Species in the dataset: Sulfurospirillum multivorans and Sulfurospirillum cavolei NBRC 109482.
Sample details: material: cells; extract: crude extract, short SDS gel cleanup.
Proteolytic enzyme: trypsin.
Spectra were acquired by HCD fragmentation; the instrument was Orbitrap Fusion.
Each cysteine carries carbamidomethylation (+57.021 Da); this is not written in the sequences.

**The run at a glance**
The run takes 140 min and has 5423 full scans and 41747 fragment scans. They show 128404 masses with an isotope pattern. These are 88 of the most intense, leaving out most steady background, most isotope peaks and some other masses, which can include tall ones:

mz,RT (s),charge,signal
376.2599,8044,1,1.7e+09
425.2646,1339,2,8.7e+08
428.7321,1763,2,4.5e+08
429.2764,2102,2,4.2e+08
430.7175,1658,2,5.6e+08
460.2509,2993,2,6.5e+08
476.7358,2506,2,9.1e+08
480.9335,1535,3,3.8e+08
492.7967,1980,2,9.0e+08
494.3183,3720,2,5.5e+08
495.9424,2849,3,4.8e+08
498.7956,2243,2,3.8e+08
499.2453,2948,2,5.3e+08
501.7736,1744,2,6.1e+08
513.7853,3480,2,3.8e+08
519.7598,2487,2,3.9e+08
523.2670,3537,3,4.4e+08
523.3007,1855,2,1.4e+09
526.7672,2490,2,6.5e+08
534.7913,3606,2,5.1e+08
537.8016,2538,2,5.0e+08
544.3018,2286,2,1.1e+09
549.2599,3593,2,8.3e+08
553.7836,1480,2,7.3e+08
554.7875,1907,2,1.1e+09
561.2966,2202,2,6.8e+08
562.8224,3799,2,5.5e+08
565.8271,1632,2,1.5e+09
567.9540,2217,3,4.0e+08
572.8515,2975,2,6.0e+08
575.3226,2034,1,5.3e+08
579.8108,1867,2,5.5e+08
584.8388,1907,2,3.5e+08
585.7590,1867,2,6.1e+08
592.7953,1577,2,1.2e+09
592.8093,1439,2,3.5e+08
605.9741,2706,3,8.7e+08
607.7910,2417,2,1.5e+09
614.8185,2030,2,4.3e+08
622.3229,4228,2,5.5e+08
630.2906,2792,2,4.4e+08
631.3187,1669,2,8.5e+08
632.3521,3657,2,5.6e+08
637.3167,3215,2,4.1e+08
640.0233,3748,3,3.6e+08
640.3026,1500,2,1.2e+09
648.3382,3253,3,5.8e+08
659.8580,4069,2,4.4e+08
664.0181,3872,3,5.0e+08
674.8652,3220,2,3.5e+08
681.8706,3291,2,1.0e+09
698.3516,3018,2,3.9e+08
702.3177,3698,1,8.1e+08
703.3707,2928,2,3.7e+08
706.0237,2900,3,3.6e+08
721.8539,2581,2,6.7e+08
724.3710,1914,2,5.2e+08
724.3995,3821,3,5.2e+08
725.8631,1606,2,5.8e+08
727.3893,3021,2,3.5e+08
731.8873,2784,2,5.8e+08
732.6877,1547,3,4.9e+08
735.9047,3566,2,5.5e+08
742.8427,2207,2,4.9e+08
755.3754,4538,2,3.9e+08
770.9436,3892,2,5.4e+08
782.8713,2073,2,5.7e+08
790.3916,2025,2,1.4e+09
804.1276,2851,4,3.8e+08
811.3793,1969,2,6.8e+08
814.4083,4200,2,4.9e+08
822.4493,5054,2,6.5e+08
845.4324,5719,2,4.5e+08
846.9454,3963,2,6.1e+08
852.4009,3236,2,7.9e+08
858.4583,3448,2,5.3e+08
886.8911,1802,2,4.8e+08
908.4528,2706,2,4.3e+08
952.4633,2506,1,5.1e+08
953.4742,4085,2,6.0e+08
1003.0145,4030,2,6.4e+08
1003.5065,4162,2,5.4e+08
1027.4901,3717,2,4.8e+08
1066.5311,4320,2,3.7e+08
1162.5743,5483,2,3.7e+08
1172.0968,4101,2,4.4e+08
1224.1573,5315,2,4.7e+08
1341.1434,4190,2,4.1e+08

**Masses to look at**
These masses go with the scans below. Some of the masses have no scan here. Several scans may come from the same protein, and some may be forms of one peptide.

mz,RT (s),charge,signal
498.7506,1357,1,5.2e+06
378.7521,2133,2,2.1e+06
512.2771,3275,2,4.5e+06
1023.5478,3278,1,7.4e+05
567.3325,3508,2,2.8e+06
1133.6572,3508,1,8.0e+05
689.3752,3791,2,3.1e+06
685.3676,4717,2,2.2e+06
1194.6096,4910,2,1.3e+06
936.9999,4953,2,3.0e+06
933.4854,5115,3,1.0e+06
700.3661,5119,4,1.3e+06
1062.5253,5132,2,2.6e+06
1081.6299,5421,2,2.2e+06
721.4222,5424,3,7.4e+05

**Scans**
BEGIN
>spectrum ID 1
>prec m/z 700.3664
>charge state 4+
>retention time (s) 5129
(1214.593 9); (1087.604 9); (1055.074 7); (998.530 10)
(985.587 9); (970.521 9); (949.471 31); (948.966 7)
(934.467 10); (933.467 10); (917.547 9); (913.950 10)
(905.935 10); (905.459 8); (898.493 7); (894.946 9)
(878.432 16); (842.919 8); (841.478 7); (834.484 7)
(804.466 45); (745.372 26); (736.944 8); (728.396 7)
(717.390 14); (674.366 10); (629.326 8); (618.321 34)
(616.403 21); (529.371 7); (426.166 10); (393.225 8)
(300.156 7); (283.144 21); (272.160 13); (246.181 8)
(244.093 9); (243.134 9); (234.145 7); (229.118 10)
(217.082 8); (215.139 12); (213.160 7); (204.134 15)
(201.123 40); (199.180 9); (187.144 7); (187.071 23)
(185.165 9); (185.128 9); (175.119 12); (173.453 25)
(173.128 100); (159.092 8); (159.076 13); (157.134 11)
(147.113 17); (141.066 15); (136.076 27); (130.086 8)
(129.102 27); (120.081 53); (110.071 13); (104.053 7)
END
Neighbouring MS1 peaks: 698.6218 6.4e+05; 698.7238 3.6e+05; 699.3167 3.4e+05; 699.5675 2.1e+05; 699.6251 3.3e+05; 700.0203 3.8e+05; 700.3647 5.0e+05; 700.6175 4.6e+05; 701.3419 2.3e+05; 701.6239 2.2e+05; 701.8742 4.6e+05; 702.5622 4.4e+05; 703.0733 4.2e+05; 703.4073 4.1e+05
Annotated peaks: y1 +K (147.113), y2 +V (246.181), y5 +GLL (529.371), y6 +S (616.403), y8 +GM (804.466), y9 +I (917.547), y17++ (898.493), y19++ +EA (998.530), y20++ +L (1055.074), b2 +AD (187.071), b3 +L (300.156), b16++ (905.935), y1-H2O (129.102), y1-NH3 (130.086), a2 (159.076), a3 (272.160), M immonium (104.053), H immonium (110.071), F immonium (120.081)
Candidates, best first:
  ADLDQFLEALKEHNADAIGMSGLLVK	90%

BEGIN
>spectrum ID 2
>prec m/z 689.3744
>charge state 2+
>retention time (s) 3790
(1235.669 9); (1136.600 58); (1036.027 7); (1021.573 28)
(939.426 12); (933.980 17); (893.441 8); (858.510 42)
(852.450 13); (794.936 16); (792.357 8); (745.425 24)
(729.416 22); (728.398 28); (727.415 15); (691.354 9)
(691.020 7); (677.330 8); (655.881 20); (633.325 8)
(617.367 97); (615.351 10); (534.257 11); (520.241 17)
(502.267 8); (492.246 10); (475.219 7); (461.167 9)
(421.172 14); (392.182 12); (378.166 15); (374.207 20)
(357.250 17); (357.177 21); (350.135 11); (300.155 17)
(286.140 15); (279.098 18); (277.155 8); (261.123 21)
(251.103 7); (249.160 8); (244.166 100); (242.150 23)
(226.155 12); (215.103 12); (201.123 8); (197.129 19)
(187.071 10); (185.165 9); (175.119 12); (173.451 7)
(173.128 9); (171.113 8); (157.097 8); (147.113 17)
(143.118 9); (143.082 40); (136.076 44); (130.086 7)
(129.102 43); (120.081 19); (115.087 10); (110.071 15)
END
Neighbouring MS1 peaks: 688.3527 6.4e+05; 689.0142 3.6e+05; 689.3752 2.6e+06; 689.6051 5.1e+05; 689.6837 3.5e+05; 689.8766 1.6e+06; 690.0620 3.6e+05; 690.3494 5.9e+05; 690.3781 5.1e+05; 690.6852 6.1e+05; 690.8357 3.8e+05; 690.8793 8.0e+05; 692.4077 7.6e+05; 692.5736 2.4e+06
Annotated peaks: y1 +K (147.113), y2 +P (244.166), y3 +L (357.250), y5 +PY (617.367), y6 +Q (745.425), y7 +L (858.510), y8 +Y (1021.573), y9 +D (1136.600), y10 +V (1235.669), b2 +AA (143.082), b3 +V (242.150), b4 +D (357.177), b5 +Y (520.241), b6 +L (633.325), y1-H2O (129.102), y1-NH3 (130.086), y2-H2O (226.155), y6-NH3 (728.398), a2 (115.087), a5 (492.246), internal AV-CO (143.118), internal AV (171.113), internal VD (215.103), internal YL-CO (249.160), internal DY-CO (251.103), internal PY (261.123), internal YL (277.155), internal DY (279.098), internal AVD (286.140), internal PYL (374.207), internal VDY (378.166), internal DYL (392.182), internal YLQP (502.267), Y immonium (136.076)
Candidates, best first:
  AAVDYLQPYLPK	99%

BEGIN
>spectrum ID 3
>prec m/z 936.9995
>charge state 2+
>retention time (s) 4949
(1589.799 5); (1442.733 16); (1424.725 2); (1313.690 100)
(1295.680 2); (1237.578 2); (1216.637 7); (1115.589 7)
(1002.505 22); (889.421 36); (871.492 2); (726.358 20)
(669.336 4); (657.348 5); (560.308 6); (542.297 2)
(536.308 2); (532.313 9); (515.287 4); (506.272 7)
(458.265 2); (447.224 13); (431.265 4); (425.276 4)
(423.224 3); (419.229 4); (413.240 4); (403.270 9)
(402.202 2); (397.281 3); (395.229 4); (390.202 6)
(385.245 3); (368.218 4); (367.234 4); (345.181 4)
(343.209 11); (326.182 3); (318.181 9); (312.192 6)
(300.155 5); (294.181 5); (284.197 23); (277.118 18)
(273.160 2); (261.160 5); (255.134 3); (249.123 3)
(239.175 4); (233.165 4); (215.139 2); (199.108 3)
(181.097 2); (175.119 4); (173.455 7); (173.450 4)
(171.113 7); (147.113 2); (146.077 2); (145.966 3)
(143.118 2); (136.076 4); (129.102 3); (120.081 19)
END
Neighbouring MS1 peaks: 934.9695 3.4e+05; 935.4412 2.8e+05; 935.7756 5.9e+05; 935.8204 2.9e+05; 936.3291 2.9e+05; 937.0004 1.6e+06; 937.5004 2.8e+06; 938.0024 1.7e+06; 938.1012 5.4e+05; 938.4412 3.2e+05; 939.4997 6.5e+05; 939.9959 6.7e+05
Annotated peaks: y1 +R (175.119), y3 +PA (343.209), y4 +Y (506.272), y5 +Y (669.336), y6 +G (726.358), y7 +Y (889.421), y8 +I (1002.505), y9 +L (1115.589), y10 +T (1216.637), y11 +P (1313.690), y12 +E (1442.733), y13 +F (1589.799), b2 +LG (171.113), b3 +L (284.197), b4 +F (431.265), b5 +E (560.308), b8 +PTL (871.492), y3-NH3 (326.182), y11-H2O (1295.680), y12-H2O (1424.725), b5-H2O (542.297), a2 (143.118), a4 (403.270), a5 (532.313), internal PT-H2O (181.097), internal PT (199.108), internal TL (215.139), internal LF-CO (233.165), internal FE-CO (249.123), internal LF (261.160), internal FE (277.118), internal PTL-H2O (294.181), internal PTL (312.192), internal GLF (318.181), internal LFE (390.202), internal PTLI (425.276), internal GLFE (447.224), F immonium (120.081), Y immonium (136.076)
Candidates, best first:
  LGLFEPTLIYGYYPAR	99%

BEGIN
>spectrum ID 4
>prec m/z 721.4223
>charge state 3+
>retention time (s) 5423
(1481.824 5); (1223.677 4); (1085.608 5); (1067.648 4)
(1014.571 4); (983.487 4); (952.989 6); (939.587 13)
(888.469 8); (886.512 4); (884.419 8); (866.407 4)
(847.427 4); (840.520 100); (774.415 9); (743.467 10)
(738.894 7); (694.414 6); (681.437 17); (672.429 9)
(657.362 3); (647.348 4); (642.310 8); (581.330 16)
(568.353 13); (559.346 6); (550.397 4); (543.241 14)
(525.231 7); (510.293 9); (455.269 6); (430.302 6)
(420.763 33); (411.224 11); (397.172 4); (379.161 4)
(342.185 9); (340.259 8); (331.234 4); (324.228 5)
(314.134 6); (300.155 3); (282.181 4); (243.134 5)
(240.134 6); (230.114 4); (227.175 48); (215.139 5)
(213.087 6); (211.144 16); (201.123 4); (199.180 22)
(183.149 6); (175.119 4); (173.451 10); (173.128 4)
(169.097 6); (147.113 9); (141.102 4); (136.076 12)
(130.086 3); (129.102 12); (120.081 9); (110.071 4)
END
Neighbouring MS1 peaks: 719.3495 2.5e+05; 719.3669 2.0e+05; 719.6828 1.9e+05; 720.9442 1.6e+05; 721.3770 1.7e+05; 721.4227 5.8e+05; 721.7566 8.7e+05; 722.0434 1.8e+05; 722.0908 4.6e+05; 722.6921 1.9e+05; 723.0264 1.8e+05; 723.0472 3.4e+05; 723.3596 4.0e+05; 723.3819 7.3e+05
Annotated peaks: y1 +K (147.113), y3 +AL (331.234), y4 +V (430.302), y5 +E (559.346), y6 +L (672.429), y7 +A (743.467), y8 +P (840.520), y8++ (420.763), y9 +V (939.587), y10 +Q (1067.648), y14 (1481.824), b2 +IL (227.175), b3 +L (340.259), b5 +PL (550.397), b6 +M (681.437), b11 (1223.677), y1-H2O (129.102), y1-NH3 (130.086), a2 (199.180), internal PA-CO (141.102), internal PA (169.097), internal LP-CO (183.149), internal LP (211.144), internal PD (213.087), internal LE-CO (215.139), internal TQ (230.114), internal LE (243.134), internal PAL (282.181), internal EVA (300.155), internal PDT (314.134), internal LLP (324.228), internal PLM (342.185), internal PALE (411.224), internal LPLM (455.269), internal PALEV (510.293), internal PDTTQ (543.241), internal PALEVA (581.330), internal PDTTQV (642.310)
Candidates, best first:
  ILLPLMPDTTQVPALEVALK	99%

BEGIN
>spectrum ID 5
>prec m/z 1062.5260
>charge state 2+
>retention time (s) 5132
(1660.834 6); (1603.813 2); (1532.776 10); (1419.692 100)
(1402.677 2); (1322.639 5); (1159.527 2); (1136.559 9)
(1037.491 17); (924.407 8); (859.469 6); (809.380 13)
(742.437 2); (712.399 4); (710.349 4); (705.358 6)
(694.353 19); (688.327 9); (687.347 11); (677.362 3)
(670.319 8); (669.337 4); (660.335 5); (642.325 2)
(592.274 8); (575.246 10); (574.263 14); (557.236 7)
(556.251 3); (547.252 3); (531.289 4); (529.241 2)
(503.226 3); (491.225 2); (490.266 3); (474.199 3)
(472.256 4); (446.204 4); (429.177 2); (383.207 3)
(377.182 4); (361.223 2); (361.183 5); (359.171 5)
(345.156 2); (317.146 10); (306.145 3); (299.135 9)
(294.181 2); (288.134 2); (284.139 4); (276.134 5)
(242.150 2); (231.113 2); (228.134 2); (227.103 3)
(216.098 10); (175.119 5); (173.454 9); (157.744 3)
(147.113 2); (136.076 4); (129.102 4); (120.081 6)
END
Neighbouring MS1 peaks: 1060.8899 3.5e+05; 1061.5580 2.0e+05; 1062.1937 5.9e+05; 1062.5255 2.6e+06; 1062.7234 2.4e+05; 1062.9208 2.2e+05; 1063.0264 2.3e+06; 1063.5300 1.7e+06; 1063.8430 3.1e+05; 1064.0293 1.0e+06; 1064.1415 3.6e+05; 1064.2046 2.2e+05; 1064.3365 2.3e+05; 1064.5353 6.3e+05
Annotated peaks: y1 +R (175.119), y3 +GE (361.183), y5 +GI (531.289), y6 +Y (694.353), y7 +D (809.380), y8 +D (924.407), y9 +L (1037.491), y10 +V (1136.559), y11 +W (1322.639), y12 +P (1419.692), y12++ (710.349), y13 +L (1532.776), y14 +A (1603.813), y15 +G (1660.834), b2 +TN (216.098), b3 +T (317.146), b6 +FGA (592.274), b7 +L (705.358), y12-NH3 (1402.677), b3-H2O (299.135), b4-H2O (446.204), b5-H2O (503.226), b6-H2O (574.263), b6-NH3 (575.246), b7-H2O (687.347), b7-NH3 (688.327), a7 (677.362), internal GIG (228.134), internal GAL (242.150), internal FGA (276.134), internal PW (284.139), internal TFG-H2O (288.134), internal TFG (306.145), internal TFGA (377.182), internal PWV (383.207), F immonium (120.081), Y immonium (136.076)
Candidates, best first:
  TNTFGALPWVLDDYGIGER	99%

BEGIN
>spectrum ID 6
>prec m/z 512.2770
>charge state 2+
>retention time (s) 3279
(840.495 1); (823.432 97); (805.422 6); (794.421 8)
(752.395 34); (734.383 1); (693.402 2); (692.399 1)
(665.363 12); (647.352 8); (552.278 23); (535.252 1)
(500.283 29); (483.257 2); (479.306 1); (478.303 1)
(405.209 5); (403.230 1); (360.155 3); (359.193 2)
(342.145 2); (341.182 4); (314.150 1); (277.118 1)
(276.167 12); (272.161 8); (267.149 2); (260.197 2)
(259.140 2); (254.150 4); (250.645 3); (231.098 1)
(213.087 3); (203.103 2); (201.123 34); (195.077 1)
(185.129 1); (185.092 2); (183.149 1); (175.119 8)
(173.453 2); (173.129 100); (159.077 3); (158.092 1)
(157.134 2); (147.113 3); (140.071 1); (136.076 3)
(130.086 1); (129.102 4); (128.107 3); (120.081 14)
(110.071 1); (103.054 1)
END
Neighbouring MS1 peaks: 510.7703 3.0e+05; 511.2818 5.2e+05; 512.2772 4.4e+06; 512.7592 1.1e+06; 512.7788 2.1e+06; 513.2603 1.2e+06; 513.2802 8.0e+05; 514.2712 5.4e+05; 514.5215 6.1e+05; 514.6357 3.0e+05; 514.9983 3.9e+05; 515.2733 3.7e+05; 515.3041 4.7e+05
Annotated peaks: y1 +R (175.119), y2 +T (276.167), y3 +E (405.209), y4 +F (552.278), y5 +L (665.363), y6 +S (752.395), y7 +A (823.432), b2 +SI (201.123), b3 +A (272.161), b4 +S (359.193), y1-NH3 (158.092), y2-NH3 (259.140), y4-NH3 (535.252), y5-H2O (647.352), y6-H2O (734.383), y7-H2O (805.422), b3-H2O (254.150), b4-H2O (341.182), a2 (173.129), internal IA-CO (157.134), internal AS (159.077), internal IA (185.129), internal ET-CO (203.103), internal ET-H2O (213.087), internal ET (231.098), internal FE (277.118), F immonium (120.081)
Candidates, best first:
  SIASLFETR	99%

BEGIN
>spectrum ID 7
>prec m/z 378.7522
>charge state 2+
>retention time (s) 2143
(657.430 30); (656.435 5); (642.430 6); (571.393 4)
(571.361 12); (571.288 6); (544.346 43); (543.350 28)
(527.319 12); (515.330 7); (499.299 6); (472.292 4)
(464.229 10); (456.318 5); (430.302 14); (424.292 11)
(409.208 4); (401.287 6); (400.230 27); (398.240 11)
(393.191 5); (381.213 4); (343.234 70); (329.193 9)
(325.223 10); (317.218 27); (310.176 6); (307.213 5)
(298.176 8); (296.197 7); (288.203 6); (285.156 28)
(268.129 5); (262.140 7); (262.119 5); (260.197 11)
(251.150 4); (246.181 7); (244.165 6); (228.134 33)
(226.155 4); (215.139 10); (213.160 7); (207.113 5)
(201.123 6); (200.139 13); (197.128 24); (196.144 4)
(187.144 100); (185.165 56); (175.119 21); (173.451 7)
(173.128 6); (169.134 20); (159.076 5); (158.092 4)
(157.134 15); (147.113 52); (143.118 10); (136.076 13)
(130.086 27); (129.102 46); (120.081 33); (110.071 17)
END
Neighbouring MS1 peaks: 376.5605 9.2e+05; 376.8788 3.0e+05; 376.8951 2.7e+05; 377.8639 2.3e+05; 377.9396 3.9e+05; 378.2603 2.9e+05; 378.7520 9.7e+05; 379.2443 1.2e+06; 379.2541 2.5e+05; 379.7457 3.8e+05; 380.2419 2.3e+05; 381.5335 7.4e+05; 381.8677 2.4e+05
Annotated peaks: y1 +K (147.113), y2 +I (260.197), y3 +G (317.218), y4 +I (430.302), y5 +N (544.346), y6 +I (657.430), b2 +VI (213.160), y1-H2O (129.102), y1-NH3 (130.086), y5-NH3 (527.319), b3-NH3 (310.176), a2 (185.165), internal NIG (285.156), internal INIG (398.240)
Candidates, best first:
  VINIGIK	99%
Likely interfering peptide: TLSLPVK (2+), giving b2 (215.139), y2 (246.181), y3 (343.234), y4 (456.318), y5 (543.350), y6 (656.435)

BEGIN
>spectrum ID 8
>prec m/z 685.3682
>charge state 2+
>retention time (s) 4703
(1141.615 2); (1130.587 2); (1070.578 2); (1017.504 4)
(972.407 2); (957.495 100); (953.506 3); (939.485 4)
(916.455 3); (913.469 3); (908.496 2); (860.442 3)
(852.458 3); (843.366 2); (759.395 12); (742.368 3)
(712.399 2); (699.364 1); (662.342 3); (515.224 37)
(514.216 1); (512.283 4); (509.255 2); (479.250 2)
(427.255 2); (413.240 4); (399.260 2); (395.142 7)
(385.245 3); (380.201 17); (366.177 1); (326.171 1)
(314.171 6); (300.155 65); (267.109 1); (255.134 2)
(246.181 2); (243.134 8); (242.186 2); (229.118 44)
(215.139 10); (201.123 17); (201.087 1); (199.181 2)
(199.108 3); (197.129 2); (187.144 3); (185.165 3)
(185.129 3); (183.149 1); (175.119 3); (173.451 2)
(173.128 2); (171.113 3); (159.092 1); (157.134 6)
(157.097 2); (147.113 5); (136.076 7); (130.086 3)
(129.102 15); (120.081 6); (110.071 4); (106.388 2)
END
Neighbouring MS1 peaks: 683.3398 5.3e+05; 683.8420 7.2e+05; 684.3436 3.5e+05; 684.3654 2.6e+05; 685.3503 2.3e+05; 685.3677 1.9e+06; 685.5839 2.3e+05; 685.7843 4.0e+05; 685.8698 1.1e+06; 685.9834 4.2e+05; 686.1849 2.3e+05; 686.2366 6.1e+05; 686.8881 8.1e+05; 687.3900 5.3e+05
Annotated peaks: y1 +R (175.119), y5 (662.342), y6 +P (759.395), y6++ (380.201), y7 +T (860.442), y8 +P (957.495), y8++ (479.250), y9 +I (1070.578), y10 +A (1141.615), b2 +DI (229.118), b3 +A (300.155), b4 +I (413.240), y6-NH3 (742.368), y8-H2O (939.485), a2 (201.123), a4 (385.245), internal IA-CO (157.134), internal PT-CO (171.113), internal IA (185.129), internal PT (199.108), F immonium (120.081), W immonium (159.092)
Candidates, best first:
  DIAIPTPPFWGR	99%

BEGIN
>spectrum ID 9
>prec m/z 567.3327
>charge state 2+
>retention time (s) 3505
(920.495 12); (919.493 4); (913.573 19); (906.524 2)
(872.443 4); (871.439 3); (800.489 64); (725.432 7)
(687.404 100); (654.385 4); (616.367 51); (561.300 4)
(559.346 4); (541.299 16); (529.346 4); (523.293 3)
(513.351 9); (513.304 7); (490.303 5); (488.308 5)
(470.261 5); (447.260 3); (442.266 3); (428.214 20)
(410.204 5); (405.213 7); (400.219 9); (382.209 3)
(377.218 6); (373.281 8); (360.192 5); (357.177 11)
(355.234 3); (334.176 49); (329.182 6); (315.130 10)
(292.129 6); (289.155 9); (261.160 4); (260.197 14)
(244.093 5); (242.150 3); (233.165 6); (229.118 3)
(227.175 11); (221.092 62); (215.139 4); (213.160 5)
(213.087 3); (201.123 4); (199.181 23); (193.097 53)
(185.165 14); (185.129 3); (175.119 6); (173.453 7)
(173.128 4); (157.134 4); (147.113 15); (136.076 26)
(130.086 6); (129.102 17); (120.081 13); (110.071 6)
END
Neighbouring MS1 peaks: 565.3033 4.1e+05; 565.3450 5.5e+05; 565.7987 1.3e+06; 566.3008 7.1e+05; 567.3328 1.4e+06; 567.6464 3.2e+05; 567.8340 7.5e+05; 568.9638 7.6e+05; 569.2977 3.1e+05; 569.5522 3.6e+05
Annotated peaks: y1 +K (147.113), y2 +I (260.197), y3 +I (373.281), y4 +D (488.308), y5 +A (559.346), y6 +G (616.367), y7 +A (687.404), y8 +L (800.489), y9 +L (913.573), b2 +GY (221.092), b3 +L (334.176), b4 +L (447.260), y1-H2O (129.102), y1-NH3 (130.086), a2 (193.097), internal LA-CO (157.134), internal LA (185.129), internal LL-CO (199.181), internal DI-CO (201.123), internal LL (227.175), internal DI (229.118), internal LAG (242.150), internal GAD (244.093), internal AGAD (315.130), internal LLAG (355.234), internal GADI (357.177), Y immonium (136.076)
Candidates, best first:
  GYLLAGADIIK	99%

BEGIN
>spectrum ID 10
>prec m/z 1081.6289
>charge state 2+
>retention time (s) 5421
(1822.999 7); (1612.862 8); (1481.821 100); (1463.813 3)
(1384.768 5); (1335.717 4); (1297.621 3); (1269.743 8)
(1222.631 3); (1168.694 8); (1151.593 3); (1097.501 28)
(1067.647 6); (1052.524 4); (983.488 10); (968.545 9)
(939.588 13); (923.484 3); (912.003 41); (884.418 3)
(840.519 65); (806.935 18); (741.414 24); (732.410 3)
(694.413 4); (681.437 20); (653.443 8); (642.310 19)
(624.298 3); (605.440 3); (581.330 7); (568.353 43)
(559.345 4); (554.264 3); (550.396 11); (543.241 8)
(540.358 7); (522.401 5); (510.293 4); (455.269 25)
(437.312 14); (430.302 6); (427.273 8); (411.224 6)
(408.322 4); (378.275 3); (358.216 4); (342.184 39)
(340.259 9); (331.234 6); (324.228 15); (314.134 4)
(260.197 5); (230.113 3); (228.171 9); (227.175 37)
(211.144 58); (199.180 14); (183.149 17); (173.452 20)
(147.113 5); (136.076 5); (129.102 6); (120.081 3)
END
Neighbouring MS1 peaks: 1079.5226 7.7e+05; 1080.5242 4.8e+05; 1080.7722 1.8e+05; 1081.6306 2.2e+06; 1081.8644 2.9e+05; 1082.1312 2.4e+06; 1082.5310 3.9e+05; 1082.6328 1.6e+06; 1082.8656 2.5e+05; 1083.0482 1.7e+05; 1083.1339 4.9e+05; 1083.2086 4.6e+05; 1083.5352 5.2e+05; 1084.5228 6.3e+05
The same neutral mass as scan 4, in a different charge state and at about the same time. The peaks in common include scan 4's y1, y3, y4, y5, y8, y9, y10 and y14.
Annotated peaks: y1 +K (147.113), y2 +L (260.197), y3 +A (331.234), y4 +V (430.302), y5 +E (559.345), y8 +PAL (840.519), y9 +V (939.588), y10 +Q (1067.647), y11 +T (1168.694), y12 +T (1269.743), y13 +D (1384.768), y14 +P (1481.821), y14++ (741.414), y15 +M (1612.862), y15++ (806.935), y17 +PL (1822.999), y17++ (912.003), y18++ +L (968.545), b2 +IL (227.175), b3 +L (340.259), b4 +P (437.312), b5 +L (550.396), b6 +M (681.437), y1-H2O (129.102), y14-H2O (1463.813), y14-H2O++ (732.410), a2 (199.180), a5 (522.401), a6 (653.443), internal LP-CO (183.149), internal LP (211.144), internal TQ (230.113), internal PDT (314.134), internal LLP (324.228), internal PLM (342.184), internal PALE (411.224), internal LPLM (455.269), internal PALEV (510.293), internal PDTTQ (543.241), internal PLMPD (554.264), internal PALEVA (581.330), internal PDTTQV (642.310)
Candidates, best first:
  ILLPLMPDTTQVPALEVALK	99%

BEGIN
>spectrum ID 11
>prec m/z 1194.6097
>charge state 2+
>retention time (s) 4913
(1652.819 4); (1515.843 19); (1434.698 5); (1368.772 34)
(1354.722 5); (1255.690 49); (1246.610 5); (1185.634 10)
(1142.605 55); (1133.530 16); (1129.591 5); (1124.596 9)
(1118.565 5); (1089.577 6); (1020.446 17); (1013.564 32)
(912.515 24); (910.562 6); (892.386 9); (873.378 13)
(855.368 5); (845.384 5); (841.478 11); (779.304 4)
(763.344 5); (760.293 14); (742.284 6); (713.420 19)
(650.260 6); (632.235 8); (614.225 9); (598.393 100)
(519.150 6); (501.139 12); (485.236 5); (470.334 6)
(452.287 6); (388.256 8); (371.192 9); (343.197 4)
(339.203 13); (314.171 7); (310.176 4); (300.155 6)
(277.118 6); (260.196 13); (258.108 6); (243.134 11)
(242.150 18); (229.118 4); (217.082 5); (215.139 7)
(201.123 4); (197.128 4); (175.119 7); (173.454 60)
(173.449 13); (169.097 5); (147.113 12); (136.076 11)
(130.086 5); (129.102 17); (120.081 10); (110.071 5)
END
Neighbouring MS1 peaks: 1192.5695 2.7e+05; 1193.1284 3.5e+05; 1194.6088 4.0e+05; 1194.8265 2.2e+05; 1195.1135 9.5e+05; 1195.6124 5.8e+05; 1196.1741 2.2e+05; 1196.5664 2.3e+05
Annotated peaks: y1 +K (147.113), y2 +I (260.196), y3 +Q (388.256), y5 +PL (598.393), y6 +D (713.420), y7 +Q (841.478), y8 +A (912.515), y9 +T (1013.564), y10 +E (1142.605), y11 +I (1255.690), y12 +L (1368.772), y13 +F (1515.843), b3 +GAI (242.150), b4 +E (371.192), b6 +GG (485.236), b8 +CD (760.293), b9 +L (873.378), b10 +F (1020.446), b11 +L (1133.530), b12 +I (1246.610), y1-H2O (129.102), y1-NH3 (130.086), y10-H2O (1124.596), b8-H2O (742.284), b9-H2O (855.368), a4 (343.197), a9 (845.384), internal DL-CO (201.123), internal IE-CO (215.139), internal DL (229.118), internal IE (243.134), internal IEG (300.155), internal AIE (314.171), internal PLQ (339.203), internal PLQI (452.287), F immonium (120.081)
Candidates, best first:
  GAIEGGCDLFLIETAQDPLQIK	99%

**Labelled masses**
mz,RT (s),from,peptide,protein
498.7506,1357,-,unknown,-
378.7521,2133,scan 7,VINIGIK,Methionine synthase (A0AA86APA2)
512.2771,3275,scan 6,SIASLFETR,Methionine synthase (A0AA86APA2)
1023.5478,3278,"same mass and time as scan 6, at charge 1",SIASLFETR,Methionine synthase (A0AA86APA2)
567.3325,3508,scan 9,GYLLAGADIIK,Methionine synthase (A0AA86APA2)
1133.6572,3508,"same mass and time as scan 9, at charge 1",GYLLAGADIIK,Methionine synthase (A0AA86APA2)
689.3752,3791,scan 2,AAVDYLQPYLPK,Methionine synthase (A0AA86APA2)
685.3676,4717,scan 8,DIAIPTPPFWGR,Methionine synthase (A0AA86APA2)
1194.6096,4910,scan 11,GAIEGGCDLFLIETAQDPLQIK,Methionine synthase (A0AA86APA2)
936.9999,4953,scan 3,LGLFEPTLIYGYYPAR,Methionine synthase (A0AA86APA2)
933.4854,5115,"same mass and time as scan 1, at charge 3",ADLDQFLEALKEHNADAIGMSGLLVK,Methionine synthase (A0AA86APA2)
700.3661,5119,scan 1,ADLDQFLEALKEHNADAIGMSGLLVK,Methionine synthase (A0AA86APA2)
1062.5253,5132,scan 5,TNTFGALPWVLDDYGIGER,Methionine synthase (A0AA86APA2)
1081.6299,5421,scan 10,ILLPLMPDTTQVPALEVALK,Methionine synthase (A0AA86APA2)
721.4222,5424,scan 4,ILLPLMPDTTQVPALEVALK,Methionine synthase (A0AA86APA2)

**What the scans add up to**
- Scans 1, 2, 3, 4, 5, 6, 7, 8, 9, 10 and 11: 10 peptides of Methionine synthase (SMUL_2129, A0AA86APA2). These scans cover residues 57-86, 145-166, 318-326, 402-421, 696-707, 744-776, 877-888 and 947-962 of its 1156 residues.